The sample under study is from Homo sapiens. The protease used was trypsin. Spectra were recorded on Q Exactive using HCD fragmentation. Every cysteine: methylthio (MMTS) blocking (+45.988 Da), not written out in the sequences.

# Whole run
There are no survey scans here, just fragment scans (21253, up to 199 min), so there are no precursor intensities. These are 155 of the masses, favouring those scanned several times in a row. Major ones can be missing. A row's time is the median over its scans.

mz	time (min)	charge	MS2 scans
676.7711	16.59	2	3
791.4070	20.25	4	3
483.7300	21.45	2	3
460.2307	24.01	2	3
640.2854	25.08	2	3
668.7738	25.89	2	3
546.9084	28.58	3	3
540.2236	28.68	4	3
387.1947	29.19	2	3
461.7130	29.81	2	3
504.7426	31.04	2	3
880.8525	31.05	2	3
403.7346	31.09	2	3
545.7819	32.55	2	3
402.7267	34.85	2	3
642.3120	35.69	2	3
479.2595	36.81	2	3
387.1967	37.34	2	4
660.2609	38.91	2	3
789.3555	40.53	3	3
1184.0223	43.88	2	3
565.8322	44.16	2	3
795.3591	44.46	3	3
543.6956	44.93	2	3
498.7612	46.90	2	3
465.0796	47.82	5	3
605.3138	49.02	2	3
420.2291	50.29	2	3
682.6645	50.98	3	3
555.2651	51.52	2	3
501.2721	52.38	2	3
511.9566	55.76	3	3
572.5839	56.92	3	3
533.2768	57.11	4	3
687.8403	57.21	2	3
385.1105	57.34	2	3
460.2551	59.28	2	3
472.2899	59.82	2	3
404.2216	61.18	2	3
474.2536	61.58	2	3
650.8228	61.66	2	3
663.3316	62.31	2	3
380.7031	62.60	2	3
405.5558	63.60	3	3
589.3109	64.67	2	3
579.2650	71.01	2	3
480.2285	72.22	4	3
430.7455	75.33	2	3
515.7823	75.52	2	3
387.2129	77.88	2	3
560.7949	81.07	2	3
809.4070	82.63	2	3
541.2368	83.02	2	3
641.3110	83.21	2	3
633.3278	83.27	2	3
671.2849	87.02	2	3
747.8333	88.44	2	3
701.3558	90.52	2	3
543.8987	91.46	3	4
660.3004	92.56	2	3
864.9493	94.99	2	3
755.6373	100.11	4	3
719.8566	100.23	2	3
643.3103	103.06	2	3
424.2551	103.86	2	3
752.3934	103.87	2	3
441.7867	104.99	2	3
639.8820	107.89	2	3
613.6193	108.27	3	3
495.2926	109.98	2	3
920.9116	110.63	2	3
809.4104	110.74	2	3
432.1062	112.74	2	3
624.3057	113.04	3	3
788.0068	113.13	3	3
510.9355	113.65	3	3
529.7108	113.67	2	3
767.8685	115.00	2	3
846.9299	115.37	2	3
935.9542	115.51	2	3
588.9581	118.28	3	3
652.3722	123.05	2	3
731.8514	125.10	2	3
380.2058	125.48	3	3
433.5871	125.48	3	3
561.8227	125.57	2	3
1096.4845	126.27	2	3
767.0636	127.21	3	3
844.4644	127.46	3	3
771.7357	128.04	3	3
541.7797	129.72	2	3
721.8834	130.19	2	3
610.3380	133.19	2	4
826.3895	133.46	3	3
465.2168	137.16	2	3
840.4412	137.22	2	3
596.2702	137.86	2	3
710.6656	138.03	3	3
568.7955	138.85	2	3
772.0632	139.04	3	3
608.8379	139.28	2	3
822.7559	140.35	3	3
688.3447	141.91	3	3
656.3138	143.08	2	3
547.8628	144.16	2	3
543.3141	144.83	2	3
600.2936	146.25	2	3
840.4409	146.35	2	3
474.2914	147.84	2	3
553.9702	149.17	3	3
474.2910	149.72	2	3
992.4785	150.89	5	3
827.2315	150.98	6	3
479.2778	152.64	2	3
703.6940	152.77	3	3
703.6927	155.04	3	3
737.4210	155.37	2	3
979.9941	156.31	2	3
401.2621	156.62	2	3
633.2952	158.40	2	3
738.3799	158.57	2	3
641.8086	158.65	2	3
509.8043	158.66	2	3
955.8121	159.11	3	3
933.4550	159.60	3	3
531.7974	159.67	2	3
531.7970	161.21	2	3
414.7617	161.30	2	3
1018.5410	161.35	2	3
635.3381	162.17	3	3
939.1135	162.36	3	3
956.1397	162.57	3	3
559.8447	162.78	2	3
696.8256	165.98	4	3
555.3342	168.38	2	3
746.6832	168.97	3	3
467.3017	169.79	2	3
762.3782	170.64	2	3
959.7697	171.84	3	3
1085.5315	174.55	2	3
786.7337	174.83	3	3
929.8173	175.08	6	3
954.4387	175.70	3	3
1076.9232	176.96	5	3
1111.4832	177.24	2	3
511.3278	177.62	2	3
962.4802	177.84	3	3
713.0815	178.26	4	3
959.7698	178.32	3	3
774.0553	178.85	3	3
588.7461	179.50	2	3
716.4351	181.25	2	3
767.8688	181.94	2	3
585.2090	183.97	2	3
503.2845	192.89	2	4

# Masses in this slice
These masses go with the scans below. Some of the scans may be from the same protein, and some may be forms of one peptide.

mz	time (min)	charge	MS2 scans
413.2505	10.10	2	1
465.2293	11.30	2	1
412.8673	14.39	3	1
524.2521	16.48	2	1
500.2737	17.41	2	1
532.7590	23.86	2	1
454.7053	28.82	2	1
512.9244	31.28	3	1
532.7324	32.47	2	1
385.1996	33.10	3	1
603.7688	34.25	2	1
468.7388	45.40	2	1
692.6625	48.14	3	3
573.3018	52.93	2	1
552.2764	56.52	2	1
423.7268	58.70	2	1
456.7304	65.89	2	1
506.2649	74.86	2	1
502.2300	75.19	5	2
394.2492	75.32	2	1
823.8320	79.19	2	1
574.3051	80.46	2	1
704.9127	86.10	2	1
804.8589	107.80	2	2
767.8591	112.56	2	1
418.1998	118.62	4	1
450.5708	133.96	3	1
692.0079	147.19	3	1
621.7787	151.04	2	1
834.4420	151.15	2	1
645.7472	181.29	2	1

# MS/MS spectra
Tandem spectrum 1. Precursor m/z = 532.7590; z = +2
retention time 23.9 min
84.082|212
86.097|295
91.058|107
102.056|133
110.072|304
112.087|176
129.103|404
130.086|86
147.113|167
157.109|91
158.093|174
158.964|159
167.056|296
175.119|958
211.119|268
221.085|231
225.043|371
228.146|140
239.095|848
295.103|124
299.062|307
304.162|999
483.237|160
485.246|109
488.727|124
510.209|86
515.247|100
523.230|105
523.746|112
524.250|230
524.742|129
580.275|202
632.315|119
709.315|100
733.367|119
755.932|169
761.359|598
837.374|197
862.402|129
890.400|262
Ion assignments: {"175.12": "y1", "304.16": "y2", "580.28": "y4", "709.32": "y5", "837.37": "y6", "228.15": "b2", "485.25": "b4", "632.32": "b5", "761.36": "b6", "890.40": "b7", "157.11": "y1-H2O", "158.09": "y1-NH3", "488.73": "y7-NH3²⁺", "211.12": "b2-NH3", "733.37": "a6", "862.40": "a7", "524.25": "precursor-NH3²⁺", "102.06": "immonium E", "112.09": "immonium R-NH3"}
Potential peptides:
1) ARQEFEER, confident

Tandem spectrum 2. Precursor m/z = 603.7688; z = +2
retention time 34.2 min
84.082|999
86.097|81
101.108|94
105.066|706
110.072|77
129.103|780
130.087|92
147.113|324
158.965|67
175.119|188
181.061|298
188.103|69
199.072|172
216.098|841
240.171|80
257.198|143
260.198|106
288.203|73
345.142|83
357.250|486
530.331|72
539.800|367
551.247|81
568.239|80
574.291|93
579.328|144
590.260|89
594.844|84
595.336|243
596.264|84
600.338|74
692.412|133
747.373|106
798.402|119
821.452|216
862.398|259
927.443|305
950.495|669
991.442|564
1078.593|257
Ion assignments: {"147.11": "y1", "260.20": "y2", "357.25": "y3", "600.34": "y5", "747.37": "y6", "862.40": "y7", "991.44": "y8", "216.10": "b2", "345.14": "b3", "129.10": "y1-H2O", "130.09": "y1-NH3", "798.40": "y7-CH4SO", "927.44": "y8-CH4SO", "551.25": "y9-H2O²⁺", "199.07": "b2-NH3", "188.10": "a2", "84.08": "immonium K-NH3", "86.10": "immonium L/I", "101.11": "immonium K"}
Potential peptides:
1) SQEDM[+15.9949]NEPLK, confident

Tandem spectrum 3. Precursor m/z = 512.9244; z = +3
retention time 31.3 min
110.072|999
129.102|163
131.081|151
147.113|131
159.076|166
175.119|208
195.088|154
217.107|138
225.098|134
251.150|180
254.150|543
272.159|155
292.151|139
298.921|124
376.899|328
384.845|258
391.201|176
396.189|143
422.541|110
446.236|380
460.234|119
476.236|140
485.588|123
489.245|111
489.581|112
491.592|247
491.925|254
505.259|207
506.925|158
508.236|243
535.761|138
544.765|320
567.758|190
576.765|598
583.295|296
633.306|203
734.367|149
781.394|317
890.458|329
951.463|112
Ion assignments: {"175.12": "y1", "446.24": "y4", "583.30": "y5", "292.15": "y5²⁺", "781.39": "y7", "391.20": "y7²⁺", "508.24": "y9²⁺", "576.77": "y10²⁺", "422.54": "y11³⁺", "460.23": "y12³⁺", "489.25": "y13³⁺", "159.08": "b2", "272.16": "b3", "633.31": "b12²⁺", "951.46": "y9-CH4SO", "476.24": "y9-CH4SO²⁺", "544.77": "y10-CH4SO²⁺", "567.76": "y10-H2O²⁺", "254.15": "b3-H2O", "131.08": "a2", "491.59": "precursor-CH4SO³⁺", "506.93": "precursor-H2O³⁺", "225.10": "internal-HS", "251.15": "internal-LH", "110.07": "immonium H", "489.58": "y13³⁺ 13C", "491.93": "precursor-CH4SO³⁺ 13C"}
Potential peptides:
1) ASLLHSM[+15.9949]PTHSSPR, confident

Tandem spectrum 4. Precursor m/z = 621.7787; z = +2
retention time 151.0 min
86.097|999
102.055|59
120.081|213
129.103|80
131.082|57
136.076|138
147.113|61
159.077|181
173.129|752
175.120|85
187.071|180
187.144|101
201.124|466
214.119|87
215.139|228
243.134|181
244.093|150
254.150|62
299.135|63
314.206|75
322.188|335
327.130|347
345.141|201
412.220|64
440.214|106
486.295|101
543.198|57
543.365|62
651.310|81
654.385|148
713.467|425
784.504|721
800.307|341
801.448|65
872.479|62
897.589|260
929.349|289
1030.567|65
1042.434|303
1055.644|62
Ion assignments: {"175.12": "y1", "322.19": "y2", "651.31": "y5", "800.31": "y6", "929.35": "y7", "1042.43": "y8", "201.12": "b2", "314.21": "b3", "173.13": "a2", "215.14": "internal-IE-CO", "243.13": "internal-IE", "86.10": "immonium L/I", "102.06": "immonium E", "120.08": "immonium F"}
Potential peptides:
1) SIIECVDDFR, confident

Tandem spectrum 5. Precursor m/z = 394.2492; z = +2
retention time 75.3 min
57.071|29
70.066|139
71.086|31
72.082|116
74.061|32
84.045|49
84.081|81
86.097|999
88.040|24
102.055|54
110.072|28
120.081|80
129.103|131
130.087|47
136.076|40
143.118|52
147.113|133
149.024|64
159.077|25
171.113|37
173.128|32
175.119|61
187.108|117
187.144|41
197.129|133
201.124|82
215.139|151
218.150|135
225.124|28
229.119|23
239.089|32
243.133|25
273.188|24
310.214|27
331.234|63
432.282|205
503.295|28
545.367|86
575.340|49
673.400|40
Ion assignments: {"147.11": "y1", "218.15": "y2", "331.23": "y3", "432.28": "y4", "545.37": "y5", "273.19": "y5²⁺", "243.13": "b2", "129.10": "y1-H2O", "130.09": "y1-NH3", "201.12": "y2-NH3", "225.12": "b2-H2O", "102.06": "a1", "215.14": "a2", "74.06": "immonium T", "84.05": "immonium E-H2O", "84.08": "immonium K-NH3", "86.10": "immonium L/I"}
Potential peptides:
1) ELITLAK, probable

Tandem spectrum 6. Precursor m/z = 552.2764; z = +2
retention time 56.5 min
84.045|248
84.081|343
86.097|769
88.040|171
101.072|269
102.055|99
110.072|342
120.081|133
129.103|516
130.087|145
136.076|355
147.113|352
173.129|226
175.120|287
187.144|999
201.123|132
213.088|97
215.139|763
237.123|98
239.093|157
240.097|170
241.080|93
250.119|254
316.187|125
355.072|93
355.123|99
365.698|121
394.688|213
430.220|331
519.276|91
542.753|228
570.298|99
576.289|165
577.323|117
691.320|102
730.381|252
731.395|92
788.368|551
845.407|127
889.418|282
Ion assignments: {"175.12": "y1", "576.29": "y4", "691.32": "y5", "788.37": "y6", "394.69": "y6²⁺", "889.42": "y7", "215.14": "b2", "316.19": "b3", "430.22": "y3-H2O", "187.14": "a2", "213.09": "internal-PD", "84.05": "immonium Q-NH3", "86.10": "immonium L/I", "88.04": "immonium D", "101.07": "immonium Q"}
Potential peptides:
1) TLTPDQW[+15.9949]AR, likely

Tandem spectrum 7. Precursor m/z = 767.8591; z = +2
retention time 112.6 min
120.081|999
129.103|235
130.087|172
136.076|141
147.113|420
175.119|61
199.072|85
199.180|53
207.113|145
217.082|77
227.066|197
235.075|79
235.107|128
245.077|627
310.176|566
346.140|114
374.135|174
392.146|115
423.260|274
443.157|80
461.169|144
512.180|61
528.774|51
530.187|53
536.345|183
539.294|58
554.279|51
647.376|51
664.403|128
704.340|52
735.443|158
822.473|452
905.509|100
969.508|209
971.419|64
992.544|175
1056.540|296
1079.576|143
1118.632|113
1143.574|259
Ion assignments: {"147.11": "y1", "310.18": "y2", "423.26": "y3", "536.35": "y4", "664.40": "y5", "735.44": "y6", "822.47": "y7", "969.51": "y8", "1056.54": "y9", "528.77": "y9²⁺", "1143.57": "y10", "245.08": "b2", "392.15": "b3", "129.10": "y1-H2O", "130.09": "y1-NH3", "647.38": "y5-NH3", "905.51": "y8-CH4SO", "992.54": "y9-CH4SO", "1079.58": "y10-CH4SO", "227.07": "b2-H2O", "374.14": "b3-H2O", "461.17": "b4-H2O", "217.08": "a2", "207.11": "internal-FS-CO", "235.08": "internal-SM[+15.9949]", "235.11": "internal-FS", "120.08": "immonium F", "136.08": "immonium Y"}
Potential peptides:
1) EDFSSM[+15.9949]SAQLLYK, confident

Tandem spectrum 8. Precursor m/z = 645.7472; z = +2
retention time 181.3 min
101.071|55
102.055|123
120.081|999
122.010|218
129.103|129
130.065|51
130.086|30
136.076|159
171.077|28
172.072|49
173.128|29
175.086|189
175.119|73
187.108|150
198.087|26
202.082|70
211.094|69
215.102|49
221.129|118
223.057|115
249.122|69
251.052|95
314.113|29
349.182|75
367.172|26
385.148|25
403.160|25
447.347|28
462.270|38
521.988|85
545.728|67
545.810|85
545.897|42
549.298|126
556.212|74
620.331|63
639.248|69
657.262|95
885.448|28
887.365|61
Ion assignments: no assignments
Potential peptides: no confident match

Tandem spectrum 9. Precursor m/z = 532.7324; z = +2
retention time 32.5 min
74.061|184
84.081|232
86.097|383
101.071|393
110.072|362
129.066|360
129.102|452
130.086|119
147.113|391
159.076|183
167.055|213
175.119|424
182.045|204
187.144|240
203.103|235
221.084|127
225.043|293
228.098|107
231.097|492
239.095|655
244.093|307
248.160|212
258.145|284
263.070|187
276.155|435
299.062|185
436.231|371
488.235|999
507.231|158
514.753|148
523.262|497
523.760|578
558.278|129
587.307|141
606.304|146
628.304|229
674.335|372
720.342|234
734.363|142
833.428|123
Ion assignments: {"147.11": "y1", "276.16": "y2", "488.24": "y4", "587.31": "y5", "674.34": "y6", "129.07": "b2", "244.09": "b3", "129.10": "y1-H2O", "130.09": "y1-NH3", "258.15": "y2-H2O", "101.07": "a2", "84.08": "immonium K-NH3"}
Potential peptides:
1) GADM[+15.9949]SVPDEK, confident

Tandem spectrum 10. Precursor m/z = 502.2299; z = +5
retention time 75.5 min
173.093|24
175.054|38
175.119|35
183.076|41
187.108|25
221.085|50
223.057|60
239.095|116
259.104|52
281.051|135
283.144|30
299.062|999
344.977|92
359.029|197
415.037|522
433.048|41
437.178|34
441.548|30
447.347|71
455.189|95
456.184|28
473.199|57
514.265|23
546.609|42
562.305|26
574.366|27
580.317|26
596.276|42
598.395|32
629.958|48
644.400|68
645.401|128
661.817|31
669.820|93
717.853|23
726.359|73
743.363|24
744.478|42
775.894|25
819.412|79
Ion assignments: {"514.27": "y4", "669.82": "y11²⁺", "726.36": "y12²⁺", "775.89": "y13²⁺", "819.41": "y14²⁺", "546.61": "y14³⁺", "596.28": "y15³⁺", "629.96": "y16³⁺", "473.20": "b5", "717.85": "y12-NH3²⁺", "183.08": "b2-H2O", "455.19": "b5-H2O", "173.09": "a2"}
Potential peptides:
1) EAGNTFTCSVLHEGLHNHHTEK, probable

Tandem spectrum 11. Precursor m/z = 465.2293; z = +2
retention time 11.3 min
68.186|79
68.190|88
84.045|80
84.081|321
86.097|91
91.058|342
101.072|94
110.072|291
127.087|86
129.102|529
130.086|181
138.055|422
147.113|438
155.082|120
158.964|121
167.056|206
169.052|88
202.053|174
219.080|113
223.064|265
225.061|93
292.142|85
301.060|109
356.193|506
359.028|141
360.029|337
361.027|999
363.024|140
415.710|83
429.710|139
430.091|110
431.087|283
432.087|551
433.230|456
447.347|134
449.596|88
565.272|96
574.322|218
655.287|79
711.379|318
Ion assignments: {"147.11": "y1", "574.32": "y5", "711.38": "y6", "356.19": "y6²⁺", "429.71": "y7²⁺", "219.08": "b2", "655.29": "b6", "129.10": "y1-H2O", "130.09": "y1-NH3", "155.08": "b2-CH4SO", "292.14": "b3-CH4SO", "433.23": "precursor-CH4SO²⁺", "84.05": "immonium E-H2O", "84.08": "immonium K-NH3", "86.10": "immonium L/I", "101.07": "immonium Q", "110.07": "immonium H"}
Potential peptides:
1) AM[+15.9949]HGELQK, confident

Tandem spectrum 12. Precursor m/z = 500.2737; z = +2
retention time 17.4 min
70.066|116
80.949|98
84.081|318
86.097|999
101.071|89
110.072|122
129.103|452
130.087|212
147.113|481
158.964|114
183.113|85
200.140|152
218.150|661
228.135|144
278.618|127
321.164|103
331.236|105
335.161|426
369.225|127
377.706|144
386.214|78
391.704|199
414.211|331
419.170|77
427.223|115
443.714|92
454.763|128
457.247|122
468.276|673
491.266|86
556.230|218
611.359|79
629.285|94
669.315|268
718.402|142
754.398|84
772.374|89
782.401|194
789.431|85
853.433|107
Ion assignments: {"147.11": "y1", "218.15": "y2", "331.24": "y3", "419.17": "b3", "556.23": "b4", "278.62": "b4²⁺", "669.32": "b5", "335.16": "b5²⁺", "782.40": "b6", "391.70": "b6²⁺", "853.43": "b7", "427.22": "b7²⁺", "129.10": "y1-H2O", "130.09": "y1-NH3", "200.14": "y2-H2O", "718.40": "b6-CH4SO", "468.28": "precursor-CH4SO²⁺", "491.27": "precursor-H2O²⁺", "84.08": "immonium K-NH3", "86.10": "immonium L/I", "110.07": "immonium H"}
Potential peptides:
1) M[+15.9949]RDHLIAK, confident

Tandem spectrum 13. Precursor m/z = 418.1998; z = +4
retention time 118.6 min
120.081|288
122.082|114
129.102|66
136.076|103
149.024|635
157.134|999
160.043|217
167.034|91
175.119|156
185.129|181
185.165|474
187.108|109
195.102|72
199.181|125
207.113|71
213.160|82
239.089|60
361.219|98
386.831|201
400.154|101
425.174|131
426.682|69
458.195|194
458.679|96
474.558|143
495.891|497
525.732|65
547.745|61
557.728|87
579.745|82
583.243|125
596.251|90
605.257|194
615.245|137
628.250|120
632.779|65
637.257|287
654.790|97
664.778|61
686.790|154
Ion assignments: {"175.12": "y1", "361.22": "y3", "458.68": "y8²⁺", "579.75": "y10²⁺", "637.26": "y11²⁺", "686.79": "y12²⁺", "185.13": "b2", "426.68": "y8-CH4SO²⁺", "547.75": "y10-CH4SO²⁺", "605.26": "y11-CH4SO²⁺", "628.25": "y11-H2O²⁺", "654.79": "y12-CH4SO²⁺", "157.13": "a2"}
Potential peptides:
1) AILVDLEPGTM[+15.9949]DSVR + a calcium ion in place of two protons (+37.947 Da) (site open), likely
2) AILVDLEP[+15.9949]GTMDSVR and a calcium ion in place of two protons (+37.947 Da), position not fixed by the fragments, unlikely
The site of the modification is ambiguous.

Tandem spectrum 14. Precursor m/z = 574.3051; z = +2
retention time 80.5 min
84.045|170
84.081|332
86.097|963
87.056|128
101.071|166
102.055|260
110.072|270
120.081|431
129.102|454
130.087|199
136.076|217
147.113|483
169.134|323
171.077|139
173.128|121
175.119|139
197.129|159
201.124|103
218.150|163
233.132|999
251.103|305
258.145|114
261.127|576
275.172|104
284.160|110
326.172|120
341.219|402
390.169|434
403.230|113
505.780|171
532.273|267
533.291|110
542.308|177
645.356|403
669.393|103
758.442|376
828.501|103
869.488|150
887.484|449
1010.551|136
Ion assignments: {"147.11": "y1", "275.17": "y2", "403.23": "y3", "532.27": "y4", "645.36": "y5", "758.44": "y6", "887.48": "y7", "261.13": "b2", "390.17": "b3", "129.10": "y1-H2O", "130.09": "y1-NH3", "258.15": "y2-NH3", "197.13": "b2-CH4SO", "326.17": "b3-CH4SO", "233.13": "a2", "542.31": "precursor-CH4SO²⁺", "84.05": "immonium E-H2O", "84.08": "immonium K-NH3", "86.10": "immonium L/I", "101.07": "immonium Q", "102.06": "immonium E"}
Potential peptides:
1) M[+15.9949]LEILEQQK, confident

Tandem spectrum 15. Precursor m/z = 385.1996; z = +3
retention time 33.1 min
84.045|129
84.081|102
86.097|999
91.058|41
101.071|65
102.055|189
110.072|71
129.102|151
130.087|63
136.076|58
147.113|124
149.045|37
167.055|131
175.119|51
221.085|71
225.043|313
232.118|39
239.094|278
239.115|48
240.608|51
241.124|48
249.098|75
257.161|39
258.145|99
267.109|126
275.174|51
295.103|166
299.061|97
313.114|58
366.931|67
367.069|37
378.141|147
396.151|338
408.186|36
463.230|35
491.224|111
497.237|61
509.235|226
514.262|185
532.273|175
Ion assignments: {"147.11": "y1", "275.17": "y2", "532.27": "y4", "267.11": "b2", "396.15": "b3", "509.24": "b4", "129.10": "y1-H2O", "130.09": "y1-NH3", "257.16": "y2-H2O", "258.15": "y2-NH3", "514.26": "y4-H2O", "249.10": "b2-H2O", "378.14": "b3-H2O", "491.22": "b4-H2O", "102.06": "a1", "239.12": "a2", "84.05": "immonium E-H2O", "84.08": "immonium K-NH3", "86.10": "immonium L/I", "101.07": "immonium Q", "110.07": "immonium H"}
Potential peptides:
1) EHELLEQQK, confident

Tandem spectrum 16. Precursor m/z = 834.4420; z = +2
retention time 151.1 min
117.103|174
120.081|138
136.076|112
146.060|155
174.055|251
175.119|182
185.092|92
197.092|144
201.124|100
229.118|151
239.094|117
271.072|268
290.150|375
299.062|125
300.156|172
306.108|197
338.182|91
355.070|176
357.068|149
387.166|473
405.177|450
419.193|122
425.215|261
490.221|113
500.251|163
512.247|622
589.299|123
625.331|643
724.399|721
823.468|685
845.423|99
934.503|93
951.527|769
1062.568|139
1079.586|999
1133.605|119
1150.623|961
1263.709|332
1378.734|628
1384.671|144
Ion assignments: {"175.12": "y1", "338.18": "y2", "425.22": "y3", "512.25": "y4", "625.33": "y5", "724.40": "y6", "823.47": "y7", "951.53": "y8", "1079.59": "y9", "1150.62": "y10", "1263.71": "y11", "1378.73": "y12", "290.15": "b2", "405.18": "b3", "589.30": "b5", "845.42": "b7", "934.50": "y8-NH3", "1062.57": "y9-NH3", "1133.61": "y10-NH3", "387.17": "b3-H2O", "500.25": "b4-H2O", "201.12": "internal-LS", "229.12": "internal-DL", "300.16": "internal-DLA", "306.11": "internal-W[+3.9949]D", "419.19": "internal-W[+3.9949]DL", "136.08": "immonium Y"}
Potential peptides:
1) VW[+3.9949]DLAQQVVLSSYR, probable

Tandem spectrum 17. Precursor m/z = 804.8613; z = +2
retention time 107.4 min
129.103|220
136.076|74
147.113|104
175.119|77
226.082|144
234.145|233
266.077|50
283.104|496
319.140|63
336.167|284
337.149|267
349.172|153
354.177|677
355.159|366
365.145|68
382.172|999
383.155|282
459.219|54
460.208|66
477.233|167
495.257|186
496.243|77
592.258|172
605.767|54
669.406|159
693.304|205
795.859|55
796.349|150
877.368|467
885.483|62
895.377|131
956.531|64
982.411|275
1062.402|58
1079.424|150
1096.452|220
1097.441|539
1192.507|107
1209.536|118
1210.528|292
Ion assignments: {"175.12": "y1", "669.41": "y6", "885.48": "y8", "956.53": "y9", "795.86": "precursor-H2O²⁺", "796.35": "precursor-NH3²⁺"}
Potential peptides:
1) CLM[+15.9949]DQATDPNILGR, probable

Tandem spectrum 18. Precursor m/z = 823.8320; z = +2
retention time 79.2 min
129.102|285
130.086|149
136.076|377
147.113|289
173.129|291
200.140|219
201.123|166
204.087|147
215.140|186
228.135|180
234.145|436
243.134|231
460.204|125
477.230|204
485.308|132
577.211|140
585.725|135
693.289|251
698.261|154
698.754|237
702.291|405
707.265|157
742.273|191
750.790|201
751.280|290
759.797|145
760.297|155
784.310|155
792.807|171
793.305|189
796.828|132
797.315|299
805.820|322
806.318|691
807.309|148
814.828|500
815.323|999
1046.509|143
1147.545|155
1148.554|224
Ion assignments: {"147.11": "y1", "243.13": "b2", "129.10": "y1-H2O", "130.09": "y1-NH3", "751.28": "y7-H2O", "215.14": "a2", "814.83": "precursor-NH3²⁺", "136.08": "immonium Y", "815.32": "precursor-NH3²⁺ 13C"}
Potential peptides:
1) IEYNDQNDGSCDVK at M+1, possible

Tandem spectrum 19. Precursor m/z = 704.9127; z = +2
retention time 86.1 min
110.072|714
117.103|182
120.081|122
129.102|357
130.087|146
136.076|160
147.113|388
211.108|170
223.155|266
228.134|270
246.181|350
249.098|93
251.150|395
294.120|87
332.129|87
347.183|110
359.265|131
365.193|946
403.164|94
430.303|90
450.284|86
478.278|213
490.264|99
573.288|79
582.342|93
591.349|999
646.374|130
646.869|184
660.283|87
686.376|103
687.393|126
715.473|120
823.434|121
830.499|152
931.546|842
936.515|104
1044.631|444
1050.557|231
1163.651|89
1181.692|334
Ion assignments: {"147.11": "y1", "246.18": "y2", "359.27": "y3", "430.30": "y4", "715.47": "y7", "830.50": "y8", "931.55": "y9", "1044.63": "y10", "1181.69": "y11", "591.35": "y11²⁺", "228.13": "b2", "365.19": "b3", "478.28": "b4", "490.26": "b9²⁺", "1050.56": "b10", "1163.65": "b11", "129.10": "y1-H2O", "130.09": "y1-NH3", "582.34": "y11-H2O²⁺", "646.37": "y12-H2O²⁺", "646.87": "y12-NH3²⁺", "211.11": "b2-NH3", "347.18": "b3-H2O", "450.28": "a4", "223.16": "internal-HI-CO", "251.15": "internal-HI", "110.07": "immonium H"}
Potential peptides:
1) VQHITDATLAIVK, confident

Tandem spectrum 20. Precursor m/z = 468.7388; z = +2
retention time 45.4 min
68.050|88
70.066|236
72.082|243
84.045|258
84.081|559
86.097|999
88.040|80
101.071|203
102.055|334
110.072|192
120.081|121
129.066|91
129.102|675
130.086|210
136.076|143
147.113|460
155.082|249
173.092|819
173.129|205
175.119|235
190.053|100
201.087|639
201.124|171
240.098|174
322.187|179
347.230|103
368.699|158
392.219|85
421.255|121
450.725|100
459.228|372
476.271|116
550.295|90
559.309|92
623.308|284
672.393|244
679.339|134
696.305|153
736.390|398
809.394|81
Ion assignments: {"147.11": "y1", "347.23": "y3", "476.27": "y4", "623.31": "y5", "736.39": "y6", "368.70": "y6²⁺", "201.09": "b2", "129.10": "y1-H2O", "130.09": "y1-NH3", "559.31": "y5-CH4SO", "672.39": "y6-CH4SO", "173.09": "a2", "173.13": "internal-SI-CO", "201.12": "internal-SI", "84.05": "immonium E-H2O", "84.08": "immonium K-NH3", "86.10": "immonium L/I", "102.06": "immonium E"}
Potential peptides:
1) AEIM[+15.9949]ESIK, confident

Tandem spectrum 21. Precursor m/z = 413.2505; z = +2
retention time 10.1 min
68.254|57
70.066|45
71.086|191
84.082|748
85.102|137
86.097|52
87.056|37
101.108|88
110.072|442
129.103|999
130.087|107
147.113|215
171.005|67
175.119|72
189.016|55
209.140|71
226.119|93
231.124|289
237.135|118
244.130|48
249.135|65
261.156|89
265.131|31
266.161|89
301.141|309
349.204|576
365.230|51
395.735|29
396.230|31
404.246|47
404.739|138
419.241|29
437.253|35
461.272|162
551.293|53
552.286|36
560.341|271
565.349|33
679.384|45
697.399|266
Ion assignments: {"147.11": "y1", "261.16": "y2", "461.27": "y4", "560.34": "y5", "697.40": "y6", "349.20": "y6²⁺", "266.16": "b2", "365.23": "b3", "565.35": "b5", "679.38": "b6", "129.10": "y1-H2O", "130.09": "y1-NH3", "244.13": "y2-NH3", "249.14": "b2-NH3", "101.11": "a1", "404.25": "precursor-H2O²⁺", "404.74": "precursor-NH3²⁺", "209.14": "internal-HV-CO", "237.14": "internal-HV", "437.25": "internal-HVSL", "84.08": "immonium K-NH3", "86.10": "immonium L/I", "87.06": "immonium N", "110.07": "immonium H"}
Potential peptides:
1) KHVSLNK, confident

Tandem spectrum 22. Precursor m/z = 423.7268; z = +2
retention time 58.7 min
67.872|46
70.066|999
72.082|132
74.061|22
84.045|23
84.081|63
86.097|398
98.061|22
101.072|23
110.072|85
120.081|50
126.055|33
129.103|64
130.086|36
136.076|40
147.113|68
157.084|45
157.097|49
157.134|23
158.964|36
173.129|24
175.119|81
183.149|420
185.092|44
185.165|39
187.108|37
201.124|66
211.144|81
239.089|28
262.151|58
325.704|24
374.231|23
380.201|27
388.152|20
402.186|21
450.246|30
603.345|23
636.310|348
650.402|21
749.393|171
Ion assignments: {"175.12": "y1", "450.25": "y3", "636.31": "y5", "749.39": "y6", "211.14": "b2", "183.15": "a2", "70.07": "immonium P", "84.05": "immonium E-H2O", "86.10": "immonium L/I", "101.07": "immonium Q", "120.08": "immonium F"}
Potential peptides:
1) PLGEQFR, probable

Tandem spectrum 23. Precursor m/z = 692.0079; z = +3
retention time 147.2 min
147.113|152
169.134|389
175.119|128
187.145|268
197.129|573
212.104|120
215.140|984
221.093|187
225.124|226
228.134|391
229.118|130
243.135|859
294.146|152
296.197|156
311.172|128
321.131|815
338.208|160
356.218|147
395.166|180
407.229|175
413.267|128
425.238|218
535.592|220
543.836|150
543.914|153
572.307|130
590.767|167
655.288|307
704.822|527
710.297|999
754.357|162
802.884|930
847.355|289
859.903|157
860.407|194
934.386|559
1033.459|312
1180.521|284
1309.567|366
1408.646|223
Ion assignments: {"175.12": "y1", "710.30": "y6", "847.36": "y7", "934.39": "y8", "1033.46": "y9", "1180.52": "y10", "590.77": "y10²⁺", "1309.57": "y11", "655.29": "y11²⁺", "1408.65": "y12", "704.82": "y12²⁺", "754.36": "y13²⁺", "802.88": "y14²⁺", "859.90": "y15²⁺", "243.14": "b2", "356.22": "b3", "225.12": "b2-H2O", "338.21": "b3-H2O", "215.14": "a2", "169.13": "internal-PV-CO", "197.13": "internal-PV", "212.10": "internal-NP", "228.13": "internal-LN", "229.12": "internal-VE", "296.20": "internal-PVV", "311.17": "internal-NPV", "425.24": "internal-PVVE", "572.31": "internal-PVVEF", "860.41": "y15²⁺ 13C"}
Potential peptides:
1) ELLNPVVEFVSHPSTTCR, confident

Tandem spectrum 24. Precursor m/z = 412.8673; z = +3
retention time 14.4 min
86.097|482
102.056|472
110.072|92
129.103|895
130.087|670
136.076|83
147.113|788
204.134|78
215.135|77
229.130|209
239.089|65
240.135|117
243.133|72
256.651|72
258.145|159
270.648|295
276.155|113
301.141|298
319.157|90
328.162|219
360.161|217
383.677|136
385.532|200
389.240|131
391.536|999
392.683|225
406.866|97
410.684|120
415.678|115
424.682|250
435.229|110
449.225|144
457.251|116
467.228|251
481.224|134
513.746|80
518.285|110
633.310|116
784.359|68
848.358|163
Ion assignments: {"147.11": "y1", "276.16": "y2", "389.24": "y3", "518.29": "y4", "633.31": "y5", "457.25": "b4", "229.13": "b4²⁺", "360.16": "b6²⁺", "848.36": "b7", "424.68": "b7²⁺", "481.22": "b8²⁺", "129.10": "y1-H2O", "130.09": "y1-NH3", "258.15": "y2-H2O", "784.36": "b7-CH4SO", "415.68": "b7-H2O²⁺", "391.54": "precursor-CH4SO³⁺", "406.87": "precursor-H2O³⁺", "243.13": "internal-EL", "86.10": "immonium L/I", "102.06": "immonium E"}
Potential peptides:
1) RKGDM[+15.9949]DELEK, confident

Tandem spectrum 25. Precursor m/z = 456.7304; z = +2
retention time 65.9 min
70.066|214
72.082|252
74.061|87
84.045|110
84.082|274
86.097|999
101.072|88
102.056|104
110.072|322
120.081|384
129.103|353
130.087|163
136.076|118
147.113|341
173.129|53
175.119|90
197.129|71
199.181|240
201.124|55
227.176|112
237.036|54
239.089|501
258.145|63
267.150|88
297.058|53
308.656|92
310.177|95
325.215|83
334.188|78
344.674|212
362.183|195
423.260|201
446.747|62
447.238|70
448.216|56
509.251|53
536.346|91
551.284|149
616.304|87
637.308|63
Ion assignments: {"147.11": "y1", "551.28": "y4", "344.67": "y5²⁺", "362.18": "b3", "509.25": "b4", "637.31": "b5", "129.10": "y1-H2O", "130.09": "y1-NH3", "258.15": "y2-H2O", "84.05": "a1", "197.13": "a2", "334.19": "a3", "448.22": "precursor-NH3²⁺", "84.08": "immonium K-NH3", "86.10": "immonium L/I", "101.07": "immonium Q", "102.06": "immonium E", "110.07": "immonium H", "120.08": "immonium F"}
Potential peptides:
1) [-17.0265]-QLHFQEK, confident

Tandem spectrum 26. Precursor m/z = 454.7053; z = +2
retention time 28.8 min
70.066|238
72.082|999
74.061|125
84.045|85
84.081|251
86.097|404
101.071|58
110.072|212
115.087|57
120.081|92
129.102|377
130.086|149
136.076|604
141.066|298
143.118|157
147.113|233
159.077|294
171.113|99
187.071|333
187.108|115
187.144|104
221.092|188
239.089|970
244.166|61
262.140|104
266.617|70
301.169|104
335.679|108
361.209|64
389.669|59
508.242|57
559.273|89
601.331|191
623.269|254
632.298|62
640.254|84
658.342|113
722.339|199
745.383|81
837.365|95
Ion assignments: {"147.11": "y1", "262.14": "y2", "361.21": "y3", "508.24": "y4", "623.27": "y5", "722.34": "y6", "837.37": "y7", "187.07": "b2", "129.10": "y1-H2O", "130.09": "y1-NH3", "559.27": "y5-CH4SO", "658.34": "y6-CH4SO", "159.08": "a2", "72.08": "immonium V", "84.08": "immonium K-NH3"}
Potential peptides:
1) ADVDM[+15.9949]VDK, confident

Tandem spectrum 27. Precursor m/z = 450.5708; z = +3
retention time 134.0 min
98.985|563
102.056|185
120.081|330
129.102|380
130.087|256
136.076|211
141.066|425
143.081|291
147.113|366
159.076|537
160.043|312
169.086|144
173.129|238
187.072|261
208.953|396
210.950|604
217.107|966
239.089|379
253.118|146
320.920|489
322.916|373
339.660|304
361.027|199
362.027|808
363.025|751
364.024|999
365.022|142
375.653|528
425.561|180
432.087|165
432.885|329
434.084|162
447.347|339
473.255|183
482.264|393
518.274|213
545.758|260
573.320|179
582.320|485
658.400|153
Ion assignments: {"147.11": "y1", "482.26": "y8²⁺", "582.32": "y10²⁺", "187.07": "b2", "129.10": "y1-H2O", "130.09": "y1-NH3", "473.26": "y8-H2O²⁺", "573.32": "y10-H2O²⁺", "159.08": "a2", "102.06": "immonium E"}
Potential peptides:
1) GETVPLDVLQIK + a calcium ion in place of two protons (+37.947 Da) (site open), unlikely

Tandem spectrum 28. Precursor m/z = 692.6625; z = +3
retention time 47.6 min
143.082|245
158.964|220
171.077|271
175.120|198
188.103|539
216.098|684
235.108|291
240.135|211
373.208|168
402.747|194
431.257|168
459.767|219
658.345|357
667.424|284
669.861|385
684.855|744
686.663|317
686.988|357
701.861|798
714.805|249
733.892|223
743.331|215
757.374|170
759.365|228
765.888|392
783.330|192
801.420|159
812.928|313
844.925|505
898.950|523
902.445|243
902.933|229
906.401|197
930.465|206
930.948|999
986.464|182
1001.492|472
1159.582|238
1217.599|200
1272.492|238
Ion assignments: {"175.12": "y1", "658.35": "y12²⁺", "701.86": "y13²⁺", "765.89": "y14²⁺", "844.93": "y16²⁺", "902.45": "y17²⁺", "930.95": "y18²⁺", "216.10": "b2", "669.86": "y13-CH4SO²⁺", "733.89": "y14-CH4SO²⁺", "757.37": "y14-NH3²⁺", "812.93": "y16-CH4SO²⁺", "898.95": "y18-CH4SO²⁺", "188.10": "a2", "686.66": "precursor-H2O³⁺", "686.99": "precursor-NH3³⁺"}
Potential peptides:
1) NTGN[+0.9840]GTQSSM[+15.9949]GSPLTRPTPR, probable

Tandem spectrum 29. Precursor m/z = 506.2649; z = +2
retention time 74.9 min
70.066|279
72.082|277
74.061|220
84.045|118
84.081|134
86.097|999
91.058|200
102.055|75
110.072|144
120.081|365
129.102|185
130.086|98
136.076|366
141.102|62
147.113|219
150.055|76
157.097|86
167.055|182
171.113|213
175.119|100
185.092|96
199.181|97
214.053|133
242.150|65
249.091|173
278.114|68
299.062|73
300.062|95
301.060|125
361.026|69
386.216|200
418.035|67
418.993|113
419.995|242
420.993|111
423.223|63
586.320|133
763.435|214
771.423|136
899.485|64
Ion assignments: {"147.11": "y1", "423.22": "y3", "763.44": "y6", "249.09": "b2", "129.10": "y1-H2O", "130.09": "y1-NH3", "185.09": "b2-CH4SO", "74.06": "a1", "72.08": "immonium V", "84.05": "immonium E-H2O", "84.08": "immonium K-NH3", "86.10": "immonium L/I", "102.06": "immonium E", "120.08": "immonium F"}
Potential peptides:
1) TM[+15.9949]VQLFEK, probable

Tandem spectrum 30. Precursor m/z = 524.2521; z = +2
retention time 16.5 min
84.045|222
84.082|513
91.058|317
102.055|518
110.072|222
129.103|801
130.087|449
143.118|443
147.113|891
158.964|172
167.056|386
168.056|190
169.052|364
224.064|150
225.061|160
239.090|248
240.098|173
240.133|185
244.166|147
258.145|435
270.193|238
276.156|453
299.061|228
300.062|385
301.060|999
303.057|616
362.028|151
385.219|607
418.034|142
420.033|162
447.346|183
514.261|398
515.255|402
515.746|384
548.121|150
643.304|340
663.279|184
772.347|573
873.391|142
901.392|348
Ion assignments: {"147.11": "y1", "276.16": "y2", "258.15": "b2", "643.30": "b5", "772.35": "b6", "901.39": "b7", "129.10": "y1-H2O", "130.09": "y1-NH3", "240.13": "b2-H2O", "102.06": "a1", "873.39": "a7", "514.26": "internal-KEQQ", "84.05": "immonium E-H2O", "84.08": "immonium K-NH3"}
Potential peptides:
1) EKEQQEEK, confident

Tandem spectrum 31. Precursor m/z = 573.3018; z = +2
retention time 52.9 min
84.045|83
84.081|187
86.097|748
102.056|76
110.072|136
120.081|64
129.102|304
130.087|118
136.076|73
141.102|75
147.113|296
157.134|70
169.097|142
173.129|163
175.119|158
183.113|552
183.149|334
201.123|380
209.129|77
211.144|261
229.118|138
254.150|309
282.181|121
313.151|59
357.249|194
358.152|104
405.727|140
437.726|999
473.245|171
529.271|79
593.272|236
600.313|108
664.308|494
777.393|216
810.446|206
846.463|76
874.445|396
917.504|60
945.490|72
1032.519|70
Ion assignments: {"147.11": "y1", "593.27": "y6", "664.31": "y7", "777.39": "y8", "874.45": "y9", "437.73": "y9²⁺", "945.49": "y10", "473.25": "y10²⁺", "1032.52": "y11", "201.12": "b2", "129.10": "y1-H2O", "130.09": "y1-NH3", "529.27": "y6-CH4SO", "600.31": "y7-CH4SO", "810.45": "y9-CH4SO", "405.73": "y9-CH4SO²⁺", "183.11": "b2-H2O", "254.15": "b3-H2O", "173.13": "a2", "141.10": "internal-AP-CO", "169.10": "internal-AP", "183.15": "internal-PL-CO", "211.14": "internal-PL", "282.18": "internal-APL", "84.08": "immonium K-NH3", "86.10": "immonium L/I"}
Potential peptides:
1) LSAPLAGM[+15.9949]GNAK, confident

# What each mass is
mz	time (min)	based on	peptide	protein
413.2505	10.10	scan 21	KHVSLNK	PRKDC
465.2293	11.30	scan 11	AM[+15.9949]HGELQK	PRKDC
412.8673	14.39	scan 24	RKGDM[+15.9949]DELEK	SMC1A
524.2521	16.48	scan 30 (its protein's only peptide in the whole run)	EKEQQEEK	TYW1B (or a close relative) (rests on one peptide)
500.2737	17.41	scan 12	M[+15.9949]RDHLIAK	SRPRA
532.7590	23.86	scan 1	ARQEFEER	SMC1A
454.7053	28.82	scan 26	ADVDM[+15.9949]VDK	ANKFY1
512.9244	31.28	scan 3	ASLLHSM[+15.9949]PTHSSPR	CLASP2
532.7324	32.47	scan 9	GADM[+15.9949]SVPDEK	ANKFY1
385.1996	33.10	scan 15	EHELLEQQK	SF3B2
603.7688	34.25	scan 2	SQEDM[+15.9949]NEPLK	CLASP2
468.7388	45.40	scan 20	AEIM[+15.9949]ESIK	SMC1A
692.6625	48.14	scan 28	NTGN[+0.9840]GTQSSM[+15.9949]GSPLTRPTPR	CLASP2
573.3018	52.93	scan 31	LSAPLAGM[+15.9949]GNAK	CLASP2
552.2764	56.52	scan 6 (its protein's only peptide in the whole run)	TLTPDQW[+15.9949]AR (uncertain)	BOLA2, if the peptide is right (rests on one peptide)
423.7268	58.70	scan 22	PLGEQFR	XPO5
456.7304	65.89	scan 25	[-17.0265]-QLHFQEK	SEC23IP
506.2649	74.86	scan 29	TM[+15.9949]VQLFEK	SRPRA
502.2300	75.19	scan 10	EAGNTFTCSVLHEGLHNHHTEK	-
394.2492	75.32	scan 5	ELITLAK	UMPS
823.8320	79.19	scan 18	IEYNDQNDGSCDVK at M+1 (only a guess)	FLNB, if the peptide is right
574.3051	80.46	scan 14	M[+15.9949]LEILEQQK	UMPS
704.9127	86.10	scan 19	VQHITDATLAIVK	AGK
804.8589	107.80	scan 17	CLM[+15.9949]DQATDPNILGR	PRKDC
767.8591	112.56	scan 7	EDFSSM[+15.9949]SAQLLYK	ANKFY1
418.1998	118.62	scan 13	AILVDLEPGTM[+15.9949]DSVR and a calcium ion in place of two protons (+37.947 Da), position not fixed by the fragments (site uncertain)	TUBB (or a close relative)
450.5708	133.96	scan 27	GETVPLDVLQIK, carrying a calcium ion in place of two protons (+37.947 Da) at an undetermined site (only a guess)	AGK, if the peptide is right
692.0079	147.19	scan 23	ELLNPVVEFVSHPSTTCR	PRKDC
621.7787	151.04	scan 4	SIIECVDDFR	SEC23IP
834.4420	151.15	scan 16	VW[+3.9949]DLAQQVVLSSYR	WDR77
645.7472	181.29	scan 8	unknown	-

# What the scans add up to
- Scans 1, 20 and 24: 3 peptides of Structural maintenance of chromosomes protein 1A (SMC1A, Q14683). These scans cover residues 329-338, 346-353 and 501-508 of its 1233 residues.
- Scans 2, 3, 28 and 31: 4 peptides of CLIP-associating protein 2 (CLASP2, O75122). These scans cover residues 429-440, 881-900, 955-964 and 1002-1015 of its 1294 residues.
- Scans 4 and 25: 2 peptides of SEC23-interacting protein (SEC23IP, Q9Y6Y8). These scans cover residues 463-472 and 617-623 of its 1000 residues.
- Scans 5 and 14: 2 peptides of Uridine 5'-monophosphate synthase (UMPS, P11172). These scans cover residues 179-187 and 297-303 of its 480 residues.
- Scans 7, 9 and 26: 3 peptides of Rabankyrin-5 (ANKFY1, Q9P2R3). These scans cover residues 200-212, 280-287 and 678-687 of its 1169 residues.
- Scans 11, 17, 21 and 23: 4 peptides of DNA-dependent protein kinase catalytic subunit (PRKDC, P78527). These scans cover residues 1141-1147, 2453-2470, 3068-3075 and 4106-4119 of its 4128 residues.
- Scans 12 and 29: 2 peptides of Signal recognition particle receptor subunit alpha (SRPRA, P08240). These scans cover residues 345-352 and 485-492 of its 638 residues.